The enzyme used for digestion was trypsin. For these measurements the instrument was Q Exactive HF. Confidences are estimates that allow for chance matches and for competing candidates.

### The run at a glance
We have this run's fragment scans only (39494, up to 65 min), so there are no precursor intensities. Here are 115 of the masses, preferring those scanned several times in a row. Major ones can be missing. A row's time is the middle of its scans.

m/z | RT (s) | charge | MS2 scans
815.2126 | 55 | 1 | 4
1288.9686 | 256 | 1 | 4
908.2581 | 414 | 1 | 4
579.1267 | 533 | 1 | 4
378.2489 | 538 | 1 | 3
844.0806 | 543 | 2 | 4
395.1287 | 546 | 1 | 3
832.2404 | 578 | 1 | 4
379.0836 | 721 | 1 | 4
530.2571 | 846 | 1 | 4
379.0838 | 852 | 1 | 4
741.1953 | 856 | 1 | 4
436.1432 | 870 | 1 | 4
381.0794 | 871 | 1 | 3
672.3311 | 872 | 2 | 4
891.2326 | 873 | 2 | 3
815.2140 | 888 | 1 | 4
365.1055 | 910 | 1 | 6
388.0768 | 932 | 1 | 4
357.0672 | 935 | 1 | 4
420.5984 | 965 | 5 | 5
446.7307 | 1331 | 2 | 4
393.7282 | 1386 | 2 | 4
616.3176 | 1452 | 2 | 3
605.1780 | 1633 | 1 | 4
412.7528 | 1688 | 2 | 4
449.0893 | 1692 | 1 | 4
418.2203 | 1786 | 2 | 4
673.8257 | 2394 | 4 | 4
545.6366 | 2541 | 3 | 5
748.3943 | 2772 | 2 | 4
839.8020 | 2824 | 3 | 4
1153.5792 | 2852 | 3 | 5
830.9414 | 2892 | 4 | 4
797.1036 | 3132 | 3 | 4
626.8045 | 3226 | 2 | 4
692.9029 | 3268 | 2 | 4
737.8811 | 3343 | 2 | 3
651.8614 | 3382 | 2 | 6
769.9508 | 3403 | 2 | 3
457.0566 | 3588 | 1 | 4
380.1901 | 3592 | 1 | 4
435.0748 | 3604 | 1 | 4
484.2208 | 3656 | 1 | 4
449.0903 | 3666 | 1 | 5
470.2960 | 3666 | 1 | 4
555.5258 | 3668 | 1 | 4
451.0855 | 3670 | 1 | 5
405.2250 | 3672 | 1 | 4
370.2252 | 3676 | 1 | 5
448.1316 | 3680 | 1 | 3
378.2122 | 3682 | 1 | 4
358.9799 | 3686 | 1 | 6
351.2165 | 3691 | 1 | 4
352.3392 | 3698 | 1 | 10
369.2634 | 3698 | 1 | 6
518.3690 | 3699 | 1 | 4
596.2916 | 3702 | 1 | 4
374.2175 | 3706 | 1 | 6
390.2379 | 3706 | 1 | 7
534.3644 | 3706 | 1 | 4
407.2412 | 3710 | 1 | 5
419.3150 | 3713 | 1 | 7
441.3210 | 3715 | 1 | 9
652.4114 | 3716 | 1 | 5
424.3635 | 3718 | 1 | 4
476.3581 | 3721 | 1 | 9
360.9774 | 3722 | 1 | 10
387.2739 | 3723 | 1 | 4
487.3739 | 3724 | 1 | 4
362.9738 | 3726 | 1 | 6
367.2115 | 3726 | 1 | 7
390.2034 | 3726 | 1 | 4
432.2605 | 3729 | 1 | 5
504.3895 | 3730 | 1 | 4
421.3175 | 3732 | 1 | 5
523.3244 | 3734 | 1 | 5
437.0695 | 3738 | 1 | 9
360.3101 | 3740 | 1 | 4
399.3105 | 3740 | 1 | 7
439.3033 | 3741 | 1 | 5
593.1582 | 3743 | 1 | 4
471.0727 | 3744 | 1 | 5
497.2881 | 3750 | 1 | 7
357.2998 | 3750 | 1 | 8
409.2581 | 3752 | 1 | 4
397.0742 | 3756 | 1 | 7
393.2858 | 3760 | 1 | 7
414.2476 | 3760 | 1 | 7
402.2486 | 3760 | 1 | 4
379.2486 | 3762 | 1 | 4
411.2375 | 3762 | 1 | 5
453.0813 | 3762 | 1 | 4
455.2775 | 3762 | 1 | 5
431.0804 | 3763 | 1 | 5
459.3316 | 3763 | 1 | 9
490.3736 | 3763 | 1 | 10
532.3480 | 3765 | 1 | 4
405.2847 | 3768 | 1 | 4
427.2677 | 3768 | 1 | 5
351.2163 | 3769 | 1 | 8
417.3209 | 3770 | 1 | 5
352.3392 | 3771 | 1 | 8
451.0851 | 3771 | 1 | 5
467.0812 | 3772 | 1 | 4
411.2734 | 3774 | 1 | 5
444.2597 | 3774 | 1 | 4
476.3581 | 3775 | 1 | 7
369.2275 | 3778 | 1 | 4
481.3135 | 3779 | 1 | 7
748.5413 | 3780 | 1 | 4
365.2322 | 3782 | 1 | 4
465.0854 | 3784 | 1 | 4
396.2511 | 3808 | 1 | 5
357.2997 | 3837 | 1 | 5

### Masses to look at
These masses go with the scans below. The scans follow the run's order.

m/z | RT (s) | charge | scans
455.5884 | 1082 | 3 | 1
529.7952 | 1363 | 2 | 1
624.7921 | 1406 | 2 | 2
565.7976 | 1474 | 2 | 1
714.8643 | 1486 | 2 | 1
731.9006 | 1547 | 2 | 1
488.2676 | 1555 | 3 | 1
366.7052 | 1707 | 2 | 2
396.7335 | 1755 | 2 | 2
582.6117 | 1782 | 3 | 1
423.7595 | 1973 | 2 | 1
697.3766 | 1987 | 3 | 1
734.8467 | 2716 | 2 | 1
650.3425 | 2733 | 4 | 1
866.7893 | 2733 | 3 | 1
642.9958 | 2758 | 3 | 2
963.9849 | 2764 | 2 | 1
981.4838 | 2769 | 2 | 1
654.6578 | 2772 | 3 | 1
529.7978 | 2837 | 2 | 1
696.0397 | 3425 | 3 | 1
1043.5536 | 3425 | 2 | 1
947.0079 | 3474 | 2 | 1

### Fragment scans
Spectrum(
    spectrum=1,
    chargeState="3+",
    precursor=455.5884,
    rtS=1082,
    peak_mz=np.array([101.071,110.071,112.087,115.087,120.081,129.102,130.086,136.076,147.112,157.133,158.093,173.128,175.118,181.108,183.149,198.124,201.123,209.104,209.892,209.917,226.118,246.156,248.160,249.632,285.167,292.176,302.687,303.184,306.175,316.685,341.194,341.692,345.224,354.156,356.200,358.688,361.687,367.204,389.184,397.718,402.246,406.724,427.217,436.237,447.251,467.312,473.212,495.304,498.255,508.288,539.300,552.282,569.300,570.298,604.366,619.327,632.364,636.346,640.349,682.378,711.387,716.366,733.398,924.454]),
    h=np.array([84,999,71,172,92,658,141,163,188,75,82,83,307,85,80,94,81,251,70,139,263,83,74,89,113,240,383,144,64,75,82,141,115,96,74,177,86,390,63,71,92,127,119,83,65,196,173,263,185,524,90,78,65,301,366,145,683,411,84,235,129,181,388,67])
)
Candidate: FRHGIAIAGTHGK
Confidence in the match: high, 95%
Also possible: -
Ion assignments: y1 at 147.112; y3 at 341.194; y6 at 570.298; b4 at 498.255; b4(2+) at 249.632; b5(2+) at 306.175; b6 at 682.378; b6(2+) at 341.692; y1-18 at 129.102; y1-17 at 130.086; immonium H at 110.071; immonium R-17 at 112.087; immonium F at 120.081

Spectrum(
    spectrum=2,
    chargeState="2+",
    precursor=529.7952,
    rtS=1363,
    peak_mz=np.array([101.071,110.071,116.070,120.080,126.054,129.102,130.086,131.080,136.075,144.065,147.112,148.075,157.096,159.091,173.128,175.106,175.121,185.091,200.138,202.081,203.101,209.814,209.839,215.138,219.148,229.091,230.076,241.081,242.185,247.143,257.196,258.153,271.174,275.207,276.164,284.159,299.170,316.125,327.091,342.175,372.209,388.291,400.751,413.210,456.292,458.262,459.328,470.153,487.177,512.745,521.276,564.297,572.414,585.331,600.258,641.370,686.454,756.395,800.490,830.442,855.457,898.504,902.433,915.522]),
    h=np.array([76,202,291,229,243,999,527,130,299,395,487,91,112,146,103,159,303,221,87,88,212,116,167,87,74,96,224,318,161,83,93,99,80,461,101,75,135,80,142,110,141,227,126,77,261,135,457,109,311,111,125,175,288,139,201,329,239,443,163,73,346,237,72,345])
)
Candidate: [Acetyl]-TDNNIALKK
Confidence in the match: very high, 99%
Also possible: -
Ion assignments: y1 at 147.112; y2 at 275.207; y3 at 388.291; y4 at 459.328; y5 at 572.414; y6 at 686.454; y7 at 800.490; y7(2+) at 400.751; y8 at 915.522; y8(2+) at 458.262; b1 at 144.065; b4 at 487.177; b5 at 600.258; y1-18 at 129.102; y1-17 at 130.086; y2-18 at 257.196; y8-17 at 898.504; b2-18 at 241.081; b4-17 at 470.153; a1 at 116.070; precursor-17(2+) at 521.276; internal-DN-28 at 202.081; internal-NN at 229.091; internal-DN at 230.076; internal-LK at 242.185; internal-NIA at 299.170; internal-NNI at 342.175; internal-NNIA at 413.210

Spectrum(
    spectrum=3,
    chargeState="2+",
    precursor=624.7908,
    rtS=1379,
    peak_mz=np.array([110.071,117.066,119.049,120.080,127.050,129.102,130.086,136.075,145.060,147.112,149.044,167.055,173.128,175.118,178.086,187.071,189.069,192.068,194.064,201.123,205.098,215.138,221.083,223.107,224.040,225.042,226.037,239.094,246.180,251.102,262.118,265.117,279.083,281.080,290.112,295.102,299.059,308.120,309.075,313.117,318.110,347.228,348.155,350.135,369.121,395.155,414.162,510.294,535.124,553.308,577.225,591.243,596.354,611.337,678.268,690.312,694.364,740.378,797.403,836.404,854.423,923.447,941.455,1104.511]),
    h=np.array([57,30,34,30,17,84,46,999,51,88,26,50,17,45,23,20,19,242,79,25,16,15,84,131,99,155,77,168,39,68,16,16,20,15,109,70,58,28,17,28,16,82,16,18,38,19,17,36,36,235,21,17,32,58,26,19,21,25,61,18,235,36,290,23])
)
Candidate: GSYSGGETYTVK
Confidence in the match: very high, 99%
Also possible: -
Ion assignments: y1 at 147.112; y2 at 246.180; y3 at 347.228; y4 at 510.294; y5 at 611.337; y6 at 740.378; y7 at 797.403; y8 at 854.423; y9 at 941.455; y10 at 1104.511; b2 at 145.060; b3 at 308.120; b4 at 395.155; y1-18 at 129.102; y1-17 at 130.086; y8-18 at 836.404; y9-18 at 923.447; b2-18 at 127.050; b3-18 at 290.112; a2 at 117.066; internal-TV-28 at 173.128; internal-GE at 187.071; internal-TV at 201.123; internal-SY-28 at 223.107; internal-SY at 251.102; internal-TY at 265.117; immonium Y at 136.075

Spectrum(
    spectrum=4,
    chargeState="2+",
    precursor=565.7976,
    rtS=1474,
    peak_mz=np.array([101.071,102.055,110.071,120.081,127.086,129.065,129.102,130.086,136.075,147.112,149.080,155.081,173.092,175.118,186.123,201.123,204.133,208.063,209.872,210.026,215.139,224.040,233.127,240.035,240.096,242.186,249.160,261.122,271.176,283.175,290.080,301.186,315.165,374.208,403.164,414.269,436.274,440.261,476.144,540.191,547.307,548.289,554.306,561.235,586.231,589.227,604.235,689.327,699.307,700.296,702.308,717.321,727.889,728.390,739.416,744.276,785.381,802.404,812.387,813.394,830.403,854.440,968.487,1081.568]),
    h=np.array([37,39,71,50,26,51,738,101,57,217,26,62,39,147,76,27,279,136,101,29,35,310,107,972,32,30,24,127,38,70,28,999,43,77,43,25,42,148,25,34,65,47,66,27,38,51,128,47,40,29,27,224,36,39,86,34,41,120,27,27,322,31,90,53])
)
Candidate: KGEC[+71.0371]DLIPGK
Confidence in the match: high, 90%
Also possible: -
Ion assignments: y1 at 147.112; y2 at 204.133; y3 at 301.186; y4 at 414.269; b2 at 186.123; b3 at 315.165; b5 at 604.235; b6 at 717.321; b7 at 830.403; y1-18 at 129.102; y1-17 at 130.086; y3-18 at 283.175; b5-18 at 586.231; b6-18 at 699.307; b6-17 at 700.296; b7-18 at 812.387; a6 at 689.327; a7 at 802.404; internal-C[+71.0371]DL at 403.164; internal-GEC[+71.0371]D at 476.144; immonium E at 102.055; b7-18 isotope at 813.394
Probably mixed in: IKPYLLNDGKNPPAR, charge 3, m/z 565.99; its peaks: y1 at 175.118; b2 at 242.186; y4 at 440.261; y7 at 739.416; y8 at 854.440; y9 at 968.487; y10 at 1081.568

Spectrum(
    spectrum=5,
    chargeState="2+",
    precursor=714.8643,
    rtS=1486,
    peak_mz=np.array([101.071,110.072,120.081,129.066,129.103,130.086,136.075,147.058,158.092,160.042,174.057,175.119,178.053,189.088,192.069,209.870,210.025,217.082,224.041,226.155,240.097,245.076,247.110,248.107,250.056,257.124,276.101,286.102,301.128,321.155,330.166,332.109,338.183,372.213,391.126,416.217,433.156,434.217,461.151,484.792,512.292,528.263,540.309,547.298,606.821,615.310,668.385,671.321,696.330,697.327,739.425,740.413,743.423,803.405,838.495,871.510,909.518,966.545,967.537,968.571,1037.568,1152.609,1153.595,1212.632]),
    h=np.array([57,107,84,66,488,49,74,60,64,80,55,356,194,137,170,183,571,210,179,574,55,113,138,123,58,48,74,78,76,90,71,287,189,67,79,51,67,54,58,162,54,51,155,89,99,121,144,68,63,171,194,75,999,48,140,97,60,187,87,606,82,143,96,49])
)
Candidate: SEDEPKPVLMQR
Confidence in the match: very high, 99%
Also possible: -
Ion assignments: y1 at 175.119; y3 at 434.217; y4 at 547.298; y6 at 743.423; y6(2+) at 372.213; y7 at 871.510; y8 at 968.571; y8(2+) at 484.792; y10 at 1212.632; y10(2+) at 606.821; b2 at 217.082; b3 at 332.109; b4 at 461.151; y1-17 at 158.092; y9-18(2+) at 540.309; a2 at 189.088; a4 at 433.156; immonium Q at 101.071

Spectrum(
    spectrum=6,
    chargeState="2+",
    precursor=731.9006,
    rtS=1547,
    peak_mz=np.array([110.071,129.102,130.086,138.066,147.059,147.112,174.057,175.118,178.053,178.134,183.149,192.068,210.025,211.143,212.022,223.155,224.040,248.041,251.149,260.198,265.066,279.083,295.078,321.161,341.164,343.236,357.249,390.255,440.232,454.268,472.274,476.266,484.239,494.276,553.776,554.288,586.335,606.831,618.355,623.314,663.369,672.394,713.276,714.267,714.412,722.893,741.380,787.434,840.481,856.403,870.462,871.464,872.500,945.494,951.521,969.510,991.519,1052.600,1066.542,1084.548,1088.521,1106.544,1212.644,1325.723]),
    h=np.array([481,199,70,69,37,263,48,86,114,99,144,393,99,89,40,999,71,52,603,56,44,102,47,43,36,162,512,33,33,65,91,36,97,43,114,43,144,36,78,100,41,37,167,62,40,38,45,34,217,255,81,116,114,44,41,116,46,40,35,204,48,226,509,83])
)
Candidate: HIKDEPASLDPIK
Confidence in the match: very high, 99%
Also possible: -
Ion assignments: y1 at 147.112; y2 at 260.198; y3 at 357.249; y4 at 472.274; y6 at 672.394; y8 at 840.481; y10 at 1084.548; y11 at 1212.644; y11(2+) at 606.831; y12 at 1325.723; y12(2+) at 663.369; b2 at 251.149; b4 at 494.276; b5 at 623.314; b9 at 991.519; b10 at 1106.544; b10(2+) at 553.776; y1-18 at 129.102; y1-17 at 130.086; y4-18 at 454.268; y9-18 at 951.521; y10-18 at 1066.542; a2 at 223.155; precursor-18(2+) at 722.893; internal-PI-28 at 183.149; internal-PI at 211.143; internal-PASLD at 484.239; immonium H at 110.071

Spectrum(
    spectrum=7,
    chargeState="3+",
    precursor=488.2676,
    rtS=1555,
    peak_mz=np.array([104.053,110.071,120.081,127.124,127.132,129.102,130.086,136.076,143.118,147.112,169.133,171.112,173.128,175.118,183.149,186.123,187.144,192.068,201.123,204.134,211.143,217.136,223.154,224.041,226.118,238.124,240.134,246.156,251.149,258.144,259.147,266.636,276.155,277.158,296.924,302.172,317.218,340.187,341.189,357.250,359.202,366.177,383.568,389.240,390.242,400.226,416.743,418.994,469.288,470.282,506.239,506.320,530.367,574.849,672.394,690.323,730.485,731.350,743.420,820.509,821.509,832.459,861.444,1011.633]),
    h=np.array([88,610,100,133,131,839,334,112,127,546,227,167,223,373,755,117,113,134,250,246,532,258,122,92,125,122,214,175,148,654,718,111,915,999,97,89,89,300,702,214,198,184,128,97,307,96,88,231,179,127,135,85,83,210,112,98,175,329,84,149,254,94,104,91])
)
Same neutral mass as scan 6, at another charge and at about the same time. Shared peaks include that scan's b2, y1, y3 and y6.
Candidate: HIKDEPASLDPIK
Confidence in the match: high, 90%
Also possible: -
Ion assignments: y1 at 147.112; y3 at 357.250; y6 at 672.394; y7 at 743.420; b2 at 251.149; y1-18 at 129.102; y1-17 at 130.086; a2 at 223.154; immonium H at 110.071

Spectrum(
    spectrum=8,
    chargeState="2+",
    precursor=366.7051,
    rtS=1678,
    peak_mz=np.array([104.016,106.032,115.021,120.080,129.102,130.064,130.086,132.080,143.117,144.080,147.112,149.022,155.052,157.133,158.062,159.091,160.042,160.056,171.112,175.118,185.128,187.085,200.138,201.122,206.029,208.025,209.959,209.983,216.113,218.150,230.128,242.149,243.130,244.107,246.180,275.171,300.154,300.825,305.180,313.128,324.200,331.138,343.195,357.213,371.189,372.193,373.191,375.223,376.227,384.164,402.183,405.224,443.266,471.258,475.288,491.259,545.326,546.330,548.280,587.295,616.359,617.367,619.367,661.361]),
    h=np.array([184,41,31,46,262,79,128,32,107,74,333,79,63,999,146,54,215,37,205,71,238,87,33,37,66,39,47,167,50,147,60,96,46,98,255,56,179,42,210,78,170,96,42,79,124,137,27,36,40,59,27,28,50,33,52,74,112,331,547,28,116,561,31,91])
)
Candidate: AIGWGTK
Confidence in the match: high, 85%
Also possible: -
Ion assignments: y1 at 147.112; y3 at 305.180; y4 at 491.259; y5 at 548.280; y6 at 661.361; b2 at 185.128; b3 at 242.149; y1-18 at 129.102; y1-17 at 130.086; a2 at 157.133; immonium W at 159.091

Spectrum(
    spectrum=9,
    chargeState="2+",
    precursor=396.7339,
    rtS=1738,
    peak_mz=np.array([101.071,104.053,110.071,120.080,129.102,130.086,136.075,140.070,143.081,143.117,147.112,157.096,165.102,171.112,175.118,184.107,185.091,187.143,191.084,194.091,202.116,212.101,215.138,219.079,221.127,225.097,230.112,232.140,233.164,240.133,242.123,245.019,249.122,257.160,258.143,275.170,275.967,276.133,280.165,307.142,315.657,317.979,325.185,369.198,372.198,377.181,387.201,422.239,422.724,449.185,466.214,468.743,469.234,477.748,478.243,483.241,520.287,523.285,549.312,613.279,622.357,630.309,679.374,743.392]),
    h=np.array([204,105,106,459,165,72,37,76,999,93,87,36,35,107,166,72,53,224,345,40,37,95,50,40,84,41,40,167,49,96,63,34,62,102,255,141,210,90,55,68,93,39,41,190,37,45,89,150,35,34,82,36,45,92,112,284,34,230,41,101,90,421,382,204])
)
Candidate: LGVTFQK
Confidence in the match: very high, 99%
Also possible: -
Ion assignments: y1 at 147.112; y2 at 275.170; y3 at 422.239; y4 at 523.285; y5 at 622.357; y6 at 679.374; b2 at 171.112; y1-18 at 129.102; y1-17 at 130.086; y2-18 at 257.160; y2-17 at 258.143; a2 at 143.117; internal-TFQ at 377.181; immonium Q at 101.071; immonium F at 120.080
Probably mixed in: SMQTLFNHGR, charge 3, m/z 397.53; its peaks: y1 at 175.118; b2 at 219.079; y2 at 232.140; y3 at 369.198; y4 at 483.241; y5 at 630.309; y6 at 743.392

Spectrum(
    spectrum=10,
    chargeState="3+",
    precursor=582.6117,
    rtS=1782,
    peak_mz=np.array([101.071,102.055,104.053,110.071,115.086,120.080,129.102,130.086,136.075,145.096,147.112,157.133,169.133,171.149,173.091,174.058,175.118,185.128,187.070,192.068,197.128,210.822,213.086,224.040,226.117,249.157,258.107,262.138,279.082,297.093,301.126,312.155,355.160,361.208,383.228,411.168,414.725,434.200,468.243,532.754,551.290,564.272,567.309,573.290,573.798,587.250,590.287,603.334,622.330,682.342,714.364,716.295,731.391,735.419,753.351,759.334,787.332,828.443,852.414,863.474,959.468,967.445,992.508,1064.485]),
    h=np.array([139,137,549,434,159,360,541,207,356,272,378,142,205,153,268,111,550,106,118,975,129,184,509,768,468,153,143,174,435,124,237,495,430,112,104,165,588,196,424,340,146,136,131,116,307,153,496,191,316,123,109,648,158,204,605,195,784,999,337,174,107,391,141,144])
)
Candidate: HYQTGEAMPQELVDK
Confidence in the match: very high, 99%
Also possible: -
Ion assignments: y1 at 147.112; y2 at 262.138; y3 at 361.208; y5 at 603.334; y6 at 731.391; y7 at 828.443; y7(2+) at 414.725; y8 at 959.468; b2 at 301.126; b5 at 587.250; b6 at 716.295; b7 at 787.332; y1-18 at 129.102; y1-17 at 130.086; y6-17 at 714.364; b3-18 at 411.168; a7 at 759.334; internal-GEA at 258.107; internal-PQE at 355.160; internal-PQEL at 468.243; internal-PQELV at 567.309; immonium Q at 101.071; immonium E at 102.055; immonium M at 104.053; immonium H at 110.071; immonium Y at 136.075
Probably mixed in: TAEQLANVYR, charge 2, m/z 582.80; its peaks: b2 at 173.091; y1 at 175.118; y4 at 551.290; y5 at 622.330; y7 at 863.474; y8 at 992.508

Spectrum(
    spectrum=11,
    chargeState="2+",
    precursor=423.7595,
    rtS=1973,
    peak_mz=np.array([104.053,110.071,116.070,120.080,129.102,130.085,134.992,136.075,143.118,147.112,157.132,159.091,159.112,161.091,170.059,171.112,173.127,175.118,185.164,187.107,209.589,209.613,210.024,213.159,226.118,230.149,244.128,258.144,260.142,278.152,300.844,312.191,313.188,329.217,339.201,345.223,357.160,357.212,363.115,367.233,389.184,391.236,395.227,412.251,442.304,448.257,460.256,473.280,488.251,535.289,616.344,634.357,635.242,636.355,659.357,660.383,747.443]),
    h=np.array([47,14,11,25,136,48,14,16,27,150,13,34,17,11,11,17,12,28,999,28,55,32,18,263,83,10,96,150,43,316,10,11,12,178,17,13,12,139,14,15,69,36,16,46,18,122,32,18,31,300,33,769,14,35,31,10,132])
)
Candidate: VIVSGLMK
Confidence in the match: very high, 99%
Also possible: -
Ion assignments: y1 at 147.112; y2 at 278.152; y3 at 391.236; y4 at 448.257; y5 at 535.289; y6 at 634.357; y7 at 747.443; b2 at 213.159; y1-18 at 129.102; y1-17 at 130.085; y2-18 at 260.142; y6-18 at 616.344; a2 at 185.164; internal-GL-28 at 143.118; internal-VS-28 at 159.112; internal-GL at 171.112; internal-VS at 187.107; internal-VSG-18 at 226.118; internal-VSG at 244.128; internal-SGL at 258.144; internal-IVSG at 357.212; internal-SGLM at 389.184; immonium M at 104.053

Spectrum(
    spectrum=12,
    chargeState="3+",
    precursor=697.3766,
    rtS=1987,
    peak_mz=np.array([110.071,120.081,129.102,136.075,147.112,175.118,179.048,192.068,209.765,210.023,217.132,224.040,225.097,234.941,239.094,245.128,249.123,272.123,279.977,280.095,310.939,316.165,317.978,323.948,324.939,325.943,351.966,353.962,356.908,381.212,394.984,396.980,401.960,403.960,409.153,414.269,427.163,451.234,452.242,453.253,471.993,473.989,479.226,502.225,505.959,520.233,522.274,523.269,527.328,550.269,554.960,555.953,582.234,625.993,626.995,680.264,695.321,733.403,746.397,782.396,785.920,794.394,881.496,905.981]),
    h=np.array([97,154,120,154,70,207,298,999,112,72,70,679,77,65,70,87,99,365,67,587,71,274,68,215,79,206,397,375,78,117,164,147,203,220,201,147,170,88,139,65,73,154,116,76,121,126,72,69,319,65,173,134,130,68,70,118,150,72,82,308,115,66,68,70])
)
Candidate: VYTRPEAFSQIRDPALAR
Confidence in the match: low, 60%
Also possible: -
Ion assignments: y1 at 175.118; y5 at 527.328; y14(2+) at 785.920; b13(2+) at 782.396; y16-17(2+) at 905.981; b2-18 at 245.128; immonium F at 120.081; immonium Y at 136.075

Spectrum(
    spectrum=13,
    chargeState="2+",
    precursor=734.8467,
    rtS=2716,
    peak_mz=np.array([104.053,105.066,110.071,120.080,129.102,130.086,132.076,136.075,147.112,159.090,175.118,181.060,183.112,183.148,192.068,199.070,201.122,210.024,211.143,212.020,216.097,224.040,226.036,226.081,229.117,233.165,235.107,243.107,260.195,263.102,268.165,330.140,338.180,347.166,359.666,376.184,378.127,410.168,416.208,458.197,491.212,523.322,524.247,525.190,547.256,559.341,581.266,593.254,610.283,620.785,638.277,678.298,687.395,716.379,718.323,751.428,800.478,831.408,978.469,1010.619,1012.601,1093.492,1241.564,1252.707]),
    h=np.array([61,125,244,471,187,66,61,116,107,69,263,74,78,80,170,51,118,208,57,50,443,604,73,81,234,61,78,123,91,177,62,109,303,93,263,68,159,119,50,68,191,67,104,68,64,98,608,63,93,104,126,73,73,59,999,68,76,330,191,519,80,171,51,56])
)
Candidate: LDFDFIHGGEYR
Confidence in the match: very high, 99%
Also possible: -
Ion assignments: y1 at 175.118; y2 at 338.180; y4 at 524.247; y5 at 581.266; y6 at 718.323; y6(2+) at 359.666; y7 at 831.408; y7(2+) at 416.208; y8 at 978.469; y9 at 1093.492; y9(2+) at 547.256; y10(2+) at 620.785; y11(2+) at 678.298; b2 at 229.117; b3 at 376.184; b4 at 491.212; b5 at 638.277; a2 at 201.122; a5 at 610.283; internal-DF-28 at 235.107; internal-DF at 263.102; internal-DFD at 378.127; internal-FDF at 410.168; immonium H at 110.071; immonium F at 120.080; immonium Y at 136.075
Probably mixed in: SQNQPLLQAIDLK, charge 2, m/z 734.41; its peaks: y1 at 147.112; b2 at 216.097; y2 at 260.195; b3 at 330.140; b4 at 458.197; y5 at 559.341; y7 at 800.478; y9 at 1010.619

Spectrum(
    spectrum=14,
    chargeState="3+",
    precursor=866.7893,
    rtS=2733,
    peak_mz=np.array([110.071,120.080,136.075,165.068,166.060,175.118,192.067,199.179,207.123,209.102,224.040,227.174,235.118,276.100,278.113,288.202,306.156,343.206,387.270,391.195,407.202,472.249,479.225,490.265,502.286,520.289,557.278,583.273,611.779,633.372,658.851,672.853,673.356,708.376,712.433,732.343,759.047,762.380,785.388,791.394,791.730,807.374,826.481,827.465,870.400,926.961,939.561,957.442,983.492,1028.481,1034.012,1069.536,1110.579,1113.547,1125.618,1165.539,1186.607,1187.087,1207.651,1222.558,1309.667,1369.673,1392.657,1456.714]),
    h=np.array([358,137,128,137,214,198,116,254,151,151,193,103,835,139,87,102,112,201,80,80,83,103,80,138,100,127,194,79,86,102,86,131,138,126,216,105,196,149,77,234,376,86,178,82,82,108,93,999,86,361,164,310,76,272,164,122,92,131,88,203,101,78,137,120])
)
Candidate: LIPHATLIEFAGLGHAPQMEEPAR
Confidence in the match: very high, 99%
Also possible: -
Ion assignments: y1 at 175.118; y3 at 343.206; y4 at 472.249; y8 at 957.442; y8(2+) at 479.225; y9 at 1028.481; y10 at 1165.539; y10(2+) at 583.273; y11 at 1222.558; y11(2+) at 611.779; y13 at 1392.657; y16(2+) at 870.400; y17(2+) at 926.961; y18(2+) at 983.492; y19(2+) at 1034.012; y20(2+) at 1069.536; y21(3+) at 759.047; y22(3+) at 791.394; b2 at 227.174; b6 at 633.372; a2 at 199.179; internal-PH-28 at 207.123; internal-HA at 209.102; internal-PH at 235.118; internal-PHA at 306.156; internal-PHAT at 407.202; internal-PHATL at 520.289; immonium H at 110.071; immonium F at 120.080; y22(3+) isotope at 791.730

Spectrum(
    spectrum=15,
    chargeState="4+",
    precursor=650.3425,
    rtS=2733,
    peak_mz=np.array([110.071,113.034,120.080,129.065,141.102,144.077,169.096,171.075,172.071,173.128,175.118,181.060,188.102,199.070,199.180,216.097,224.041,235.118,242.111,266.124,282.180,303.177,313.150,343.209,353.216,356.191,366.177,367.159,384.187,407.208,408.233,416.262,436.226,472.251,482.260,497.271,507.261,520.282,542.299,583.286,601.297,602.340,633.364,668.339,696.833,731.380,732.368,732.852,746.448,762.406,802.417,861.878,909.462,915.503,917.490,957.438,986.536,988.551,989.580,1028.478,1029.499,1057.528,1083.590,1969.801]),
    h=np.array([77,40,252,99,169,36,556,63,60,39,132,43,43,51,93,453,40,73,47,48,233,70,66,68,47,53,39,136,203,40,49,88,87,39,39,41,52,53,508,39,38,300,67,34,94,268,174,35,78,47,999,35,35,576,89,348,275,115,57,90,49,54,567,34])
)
Same neutral mass as scan 14, in a different charge state and at about the same time. Shared peaks include that scan's b6, y1, y3, y4, y8 and y9.
Candidate: LIPHATLIEFAGLGHAPQMEEPAR
Confidence in the match: high, 90%
Also possible: -
Ion assignments: y1 at 175.118; y3 at 343.209; y4 at 472.251; y5 at 601.297; y8 at 957.438; y9 at 1028.478; y12(2+) at 668.339; y13(2+) at 696.833; y14(2+) at 732.368; b6 at 633.364; b7 at 746.448; y5-18 at 583.286; a2 at 199.180; immonium H at 110.071; immonium F at 120.080
Probably mixed in: TNPAIAEWLQR, charge 2, m/z 649.85; its peaks: b2 at 216.097; y2 at 303.177; b3 at 313.150; b4 at 384.187; y3 at 416.262; b5 at 497.271; y4 at 602.340; y5 at 731.380; y6 at 802.417; y7 at 915.503; y8 at 986.536; y9 at 1083.590

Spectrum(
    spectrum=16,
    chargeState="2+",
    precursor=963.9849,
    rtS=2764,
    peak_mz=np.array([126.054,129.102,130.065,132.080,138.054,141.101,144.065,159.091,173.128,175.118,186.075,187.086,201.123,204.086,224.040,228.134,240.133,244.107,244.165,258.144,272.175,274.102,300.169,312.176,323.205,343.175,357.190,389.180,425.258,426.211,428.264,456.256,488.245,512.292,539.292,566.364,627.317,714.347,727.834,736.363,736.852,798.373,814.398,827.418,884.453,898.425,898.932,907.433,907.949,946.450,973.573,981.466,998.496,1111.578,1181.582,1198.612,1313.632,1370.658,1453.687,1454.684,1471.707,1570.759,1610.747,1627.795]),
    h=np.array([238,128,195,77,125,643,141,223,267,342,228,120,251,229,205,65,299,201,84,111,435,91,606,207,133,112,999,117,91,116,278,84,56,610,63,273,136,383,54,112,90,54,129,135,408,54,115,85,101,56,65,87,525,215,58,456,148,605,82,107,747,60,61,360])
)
Candidate: IWGVTGDSLNGLSDSLHR
Confidence in the match: very high, 99%
Also possible: -
Ion assignments: y1 at 175.118; y2 at 312.176; y3 at 425.258; y4 at 512.292; y5 at 627.317; y6 at 714.347; y8 at 884.453; y9 at 998.496; y10 at 1111.578; y11 at 1198.612; y12 at 1313.632; y13 at 1370.658; y14 at 1471.707; y14(2+) at 736.363; y15 at 1570.759; y16 at 1627.795; y16(2+) at 814.398; y17(2+) at 907.433; b2 at 300.169; b3 at 357.190; b4 at 456.256; y9-17 at 981.466; y11-17 at 1181.582; y14-18 at 1453.687; y14-17 at 1454.684; y17-17(2+) at 898.932; b5-18 at 539.292; b8-18 at 798.373; a2 at 272.175; a4 at 428.264; internal-VT-28 at 173.128; internal-VT at 201.123; internal-LN at 228.134; internal-GVT-18 at 240.133; internal-WG at 244.107; internal-GVT at 258.144; internal-TGD at 274.102; internal-WGV at 343.175; immonium W at 159.091

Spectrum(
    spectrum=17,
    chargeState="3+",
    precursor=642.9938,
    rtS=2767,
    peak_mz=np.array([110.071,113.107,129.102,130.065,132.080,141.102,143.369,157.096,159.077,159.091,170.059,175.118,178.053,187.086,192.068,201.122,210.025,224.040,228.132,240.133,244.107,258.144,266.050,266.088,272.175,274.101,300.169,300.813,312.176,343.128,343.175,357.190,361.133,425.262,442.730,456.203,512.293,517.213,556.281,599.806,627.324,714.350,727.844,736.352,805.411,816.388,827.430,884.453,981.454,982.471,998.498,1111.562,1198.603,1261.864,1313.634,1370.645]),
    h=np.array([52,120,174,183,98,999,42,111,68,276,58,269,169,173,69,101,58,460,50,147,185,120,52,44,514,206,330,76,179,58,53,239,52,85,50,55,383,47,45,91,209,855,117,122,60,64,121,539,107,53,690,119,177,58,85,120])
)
Same neutral mass as scan 16, in a different charge state and at about the same time. The peaks in common include that scan's y6, y8, y9, y10, y11, y12, y13 and y14(2+).
Candidate: IWGVTGDSLNGLSDSLHR
Confidence in the match: very high, 99%
Also possible: -
Ion assignments: y1 at 175.118; y2 at 312.176; y3 at 425.262; y4 at 512.293; y5 at 627.324; y6 at 714.350; y7 at 827.430; y8 at 884.453; y8(2+) at 442.730; y9 at 998.498; y10 at 1111.562; y11 at 1198.603; y11(2+) at 599.806; y12 at 1313.634; y13 at 1370.645; y14(2+) at 736.352; b2 at 300.169; b3 at 357.190; b8 at 816.388; y9-17 at 981.454; y14-17(2+) at 727.844; a2 at 272.175; internal-GV-28 at 129.102; internal-GV at 157.096; internal-TG at 159.077; internal-VT at 201.122; internal-LN at 228.132; internal-GVT-18 at 240.133; internal-WG at 244.107; internal-GVT at 258.144; internal-TGD at 274.101; internal-WGV at 343.175; internal-TGDS at 361.133; immonium H at 110.071; immonium W at 159.091

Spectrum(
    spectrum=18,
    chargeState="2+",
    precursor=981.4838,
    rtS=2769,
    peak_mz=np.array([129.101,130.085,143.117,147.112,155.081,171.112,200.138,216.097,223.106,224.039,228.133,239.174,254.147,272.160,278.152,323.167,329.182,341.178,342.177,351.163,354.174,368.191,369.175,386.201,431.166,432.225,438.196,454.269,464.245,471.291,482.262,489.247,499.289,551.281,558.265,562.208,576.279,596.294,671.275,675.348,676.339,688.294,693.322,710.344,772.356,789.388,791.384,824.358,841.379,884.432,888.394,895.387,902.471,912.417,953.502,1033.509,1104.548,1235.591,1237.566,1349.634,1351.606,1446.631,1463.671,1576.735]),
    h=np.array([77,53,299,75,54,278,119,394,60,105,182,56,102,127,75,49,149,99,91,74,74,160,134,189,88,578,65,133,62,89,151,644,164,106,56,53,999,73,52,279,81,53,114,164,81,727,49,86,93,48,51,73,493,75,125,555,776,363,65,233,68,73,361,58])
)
Candidate: GITNLNNMAMINVSGPGMK
Confidence in the match: very high, 99%
Also possible: -
Ion assignments: y1 at 147.112; y2 at 278.152; y4 at 432.225; y5 at 489.247; y6 at 576.279; y7 at 675.348; y8 at 789.388; y9 at 902.471; y10 at 1033.509; y11 at 1104.548; y12 at 1235.591; y13 at 1349.634; y14 at 1463.671; b2 at 171.112; b3 at 272.160; b4 at 386.201; b5 at 499.289; y1-18 at 129.101; y1-17 at 130.085; y6-18 at 558.265; y8-17 at 772.356; b3-18 at 254.147; b4-18 at 368.191; b4-17 at 369.175; b5-17 at 482.262; b7-17 at 710.344; b8-17 at 841.379; b9-17 at 912.417; a2 at 143.117; a5 at 471.291; internal-GP at 155.081; internal-NL-28 at 200.138; internal-TN at 216.097; internal-NL at 228.133; internal-ITN at 329.182; internal-VSGP at 341.178; internal-NLN at 342.177; internal-NNMA at 431.166

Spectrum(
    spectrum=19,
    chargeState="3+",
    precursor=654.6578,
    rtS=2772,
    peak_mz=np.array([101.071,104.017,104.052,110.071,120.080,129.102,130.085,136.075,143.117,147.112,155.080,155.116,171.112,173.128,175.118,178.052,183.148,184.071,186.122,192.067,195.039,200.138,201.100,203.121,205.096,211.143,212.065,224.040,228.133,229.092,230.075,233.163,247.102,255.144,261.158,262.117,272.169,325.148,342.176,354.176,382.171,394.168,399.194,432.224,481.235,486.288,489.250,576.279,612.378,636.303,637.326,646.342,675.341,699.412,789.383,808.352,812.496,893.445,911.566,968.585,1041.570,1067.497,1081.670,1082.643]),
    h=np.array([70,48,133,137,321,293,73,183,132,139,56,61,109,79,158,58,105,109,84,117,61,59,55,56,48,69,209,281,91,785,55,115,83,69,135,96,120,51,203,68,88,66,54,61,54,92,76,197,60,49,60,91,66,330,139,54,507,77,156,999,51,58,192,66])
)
The same neutral mass as scan 18, at another charge and at about the same time. Shared peaks include that scan's b2, y1, y4, y5, y6, y7 and y8.
Candidate: GITNLNNMAMINVSGPGMK
Confidence in the match: high, 90%
Also possible: -
Ion assignments: y1 at 147.112; y4 at 432.224; y5 at 489.250; y6 at 576.279; y7 at 675.341; y8 at 789.383; b2 at 171.112; y1-18 at 129.102; y1-17 at 130.085; a2 at 143.117; immonium M at 104.052
Probably mixed in: NNIGVISLNLPR, charge 2, m/z 655.38; its peaks: y1 at 175.118; b2 at 229.092; y2 at 272.169; b3 at 342.176; b4 at 399.194; y5 at 612.378; y6 at 699.412; y7 at 812.496; y8 at 911.566; y9 at 968.585; y10 at 1081.670

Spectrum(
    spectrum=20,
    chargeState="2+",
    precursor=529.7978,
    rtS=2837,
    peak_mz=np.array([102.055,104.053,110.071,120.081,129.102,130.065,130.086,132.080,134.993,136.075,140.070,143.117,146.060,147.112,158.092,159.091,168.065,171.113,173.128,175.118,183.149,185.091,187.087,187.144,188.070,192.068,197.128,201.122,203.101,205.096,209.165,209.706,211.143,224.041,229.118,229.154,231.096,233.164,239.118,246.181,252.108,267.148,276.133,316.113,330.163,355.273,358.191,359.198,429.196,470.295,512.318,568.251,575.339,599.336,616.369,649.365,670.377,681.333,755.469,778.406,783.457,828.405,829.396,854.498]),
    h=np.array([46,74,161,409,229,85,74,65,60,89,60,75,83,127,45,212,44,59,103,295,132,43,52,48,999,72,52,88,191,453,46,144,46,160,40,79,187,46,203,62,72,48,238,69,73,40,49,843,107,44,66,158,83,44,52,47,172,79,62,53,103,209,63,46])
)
Candidate: KLIDEAIAW
Confidence in the match: very high, 99%
Also possible: -
Ion assignments: y1 at 205.096; y2 at 276.133; b3 at 355.273; b4 at 470.295; b5 at 599.336; b6 at 670.377; b7 at 783.457; b8 at 854.498; y1-18 at 187.087; immonium E at 102.055; immonium W at 159.091

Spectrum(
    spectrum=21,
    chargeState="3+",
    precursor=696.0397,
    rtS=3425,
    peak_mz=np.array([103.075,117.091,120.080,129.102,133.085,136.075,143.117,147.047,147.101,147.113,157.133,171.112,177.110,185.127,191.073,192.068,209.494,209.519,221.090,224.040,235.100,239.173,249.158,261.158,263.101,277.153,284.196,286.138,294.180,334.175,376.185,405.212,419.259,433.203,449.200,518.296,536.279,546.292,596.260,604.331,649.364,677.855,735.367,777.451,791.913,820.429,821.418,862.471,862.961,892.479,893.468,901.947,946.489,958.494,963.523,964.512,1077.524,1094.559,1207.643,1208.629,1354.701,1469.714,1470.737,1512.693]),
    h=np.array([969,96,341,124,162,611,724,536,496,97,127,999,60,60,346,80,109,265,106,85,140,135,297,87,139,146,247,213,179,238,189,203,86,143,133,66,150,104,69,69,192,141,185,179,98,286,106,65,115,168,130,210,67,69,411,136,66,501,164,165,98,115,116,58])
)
Candidate: VALYGIDFLMADKLNQFK
Confidence in the match: very high, 99%
Also possible: -
Ion assignments: y1 at 147.113; y2 at 294.180; y4 at 536.279; y5 at 649.364; y6 at 777.451; y7 at 892.479; y8 at 963.523; y9 at 1094.559; y10 at 1207.643; y10(2+) at 604.331; y11 at 1354.701; y11(2+) at 677.855; y12 at 1469.714; y12(2+) at 735.367; y13(2+) at 791.913; y14(2+) at 820.429; y15(2+) at 901.947; y16(2+) at 958.494; b2 at 171.112; b3 at 284.196; y1-18 at 129.102; y2-17 at 277.153; y3-17 at 405.212; y8-17 at 946.489; y9-17 at 1077.524; a2 at 143.117; internal-AL-28 at 157.133; internal-AL at 185.127; internal-YG at 221.090; internal-FL at 261.158; internal-DF at 263.101; internal-GID at 286.138; internal-LYG at 334.175; internal-IDF at 376.185; internal-GIDF at 433.203; internal-YGID at 449.200; immonium F at 120.080; immonium Y at 136.075

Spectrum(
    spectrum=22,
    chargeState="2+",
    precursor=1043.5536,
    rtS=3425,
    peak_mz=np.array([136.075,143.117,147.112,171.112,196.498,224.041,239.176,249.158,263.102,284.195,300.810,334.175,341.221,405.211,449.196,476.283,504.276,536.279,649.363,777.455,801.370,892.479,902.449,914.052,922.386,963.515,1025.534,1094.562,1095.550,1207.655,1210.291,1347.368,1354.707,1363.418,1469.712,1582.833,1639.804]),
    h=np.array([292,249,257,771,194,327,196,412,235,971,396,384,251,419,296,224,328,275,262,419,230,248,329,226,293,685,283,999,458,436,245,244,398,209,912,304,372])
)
Same neutral mass as scan 21, in a different charge state and at about the same time. Shared peaks include scan 21's y5, y6, y7, y8, y9, y10, y11 and y12.
Candidate: VALYGIDFLMADKLNQFK
Confidence in the match: very high, 99%
Also possible: -
Ion assignments: y1 at 147.112; y4 at 536.279; y5 at 649.363; y6 at 777.455; y7 at 892.479; y8 at 963.515; y9 at 1094.562; y10 at 1207.655; y11 at 1354.707; y12 at 1469.712; y13 at 1582.833; b2 at 171.112; b3 at 284.195; b5 at 504.276; y3-17 at 405.211; a2 at 143.117; a5 at 476.283; internal-DF at 263.102; internal-LYG at 334.175; immonium Y at 136.075

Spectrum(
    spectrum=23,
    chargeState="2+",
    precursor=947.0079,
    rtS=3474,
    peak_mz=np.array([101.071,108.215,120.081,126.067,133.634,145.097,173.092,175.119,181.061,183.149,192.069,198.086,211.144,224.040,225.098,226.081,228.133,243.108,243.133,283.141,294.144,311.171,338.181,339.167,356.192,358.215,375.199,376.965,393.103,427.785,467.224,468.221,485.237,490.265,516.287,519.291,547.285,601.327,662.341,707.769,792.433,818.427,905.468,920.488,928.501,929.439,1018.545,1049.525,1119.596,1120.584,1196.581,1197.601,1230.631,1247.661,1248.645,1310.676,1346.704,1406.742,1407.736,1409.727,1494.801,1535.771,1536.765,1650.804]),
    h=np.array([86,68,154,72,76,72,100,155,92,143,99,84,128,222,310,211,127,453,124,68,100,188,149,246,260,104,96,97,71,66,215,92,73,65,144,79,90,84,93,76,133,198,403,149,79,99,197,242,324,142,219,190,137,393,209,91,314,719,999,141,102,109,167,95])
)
Candidate: TALNFVQTLSGVATEVSR
Confidence in the match: very high, 99%
Also possible: -
Ion assignments: y1 at 175.119; y4 at 490.265; y6 at 662.341; y8 at 818.427; y9 at 905.468; y10 at 1018.545; y11 at 1119.596; y12 at 1247.661; y13 at 1346.704; b2 at 173.092; b5 at 547.285; y12-17 at 1230.631; a2 at 145.097; a5 at 519.291; internal-GVA at 228.133; internal-LNF at 375.199; immonium Q at 101.071; immonium F at 120.081

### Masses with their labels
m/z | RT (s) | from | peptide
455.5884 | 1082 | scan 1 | FRHGIAIAGTHGK
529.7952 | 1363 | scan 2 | [Acetyl]-TDNNIALKK
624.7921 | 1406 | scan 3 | GSYSGGETYTVK
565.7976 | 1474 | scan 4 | KGEC[+71.0371]DLIPGK
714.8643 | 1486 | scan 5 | SEDEPKPVLMQR
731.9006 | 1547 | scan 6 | HIKDEPASLDPIK
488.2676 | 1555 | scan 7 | HIKDEPASLDPIK
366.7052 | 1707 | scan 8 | AIGWGTK
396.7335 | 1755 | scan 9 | LGVTFQK
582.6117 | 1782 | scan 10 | HYQTGEAMPQELVDK
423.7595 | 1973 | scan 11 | VIVSGLMK
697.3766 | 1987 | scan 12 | VYTRPEAFSQIRDPALAR (uncertain)
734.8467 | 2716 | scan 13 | LDFDFIHGGEYR
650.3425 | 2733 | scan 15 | LIPHATLIEFAGLGHAPQMEEPAR
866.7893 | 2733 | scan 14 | LIPHATLIEFAGLGHAPQMEEPAR
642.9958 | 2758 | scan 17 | IWGVTGDSLNGLSDSLHR
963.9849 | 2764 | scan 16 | IWGVTGDSLNGLSDSLHR
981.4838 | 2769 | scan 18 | GITNLNNMAMINVSGPGMK
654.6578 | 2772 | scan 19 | GITNLNNMAMINVSGPGMK
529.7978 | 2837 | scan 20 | KLIDEAIAW
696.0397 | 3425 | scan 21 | VALYGIDFLMADKLNQFK
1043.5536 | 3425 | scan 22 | VALYGIDFLMADKLNQFK
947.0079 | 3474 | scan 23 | TALNFVQTLSGVATEVSR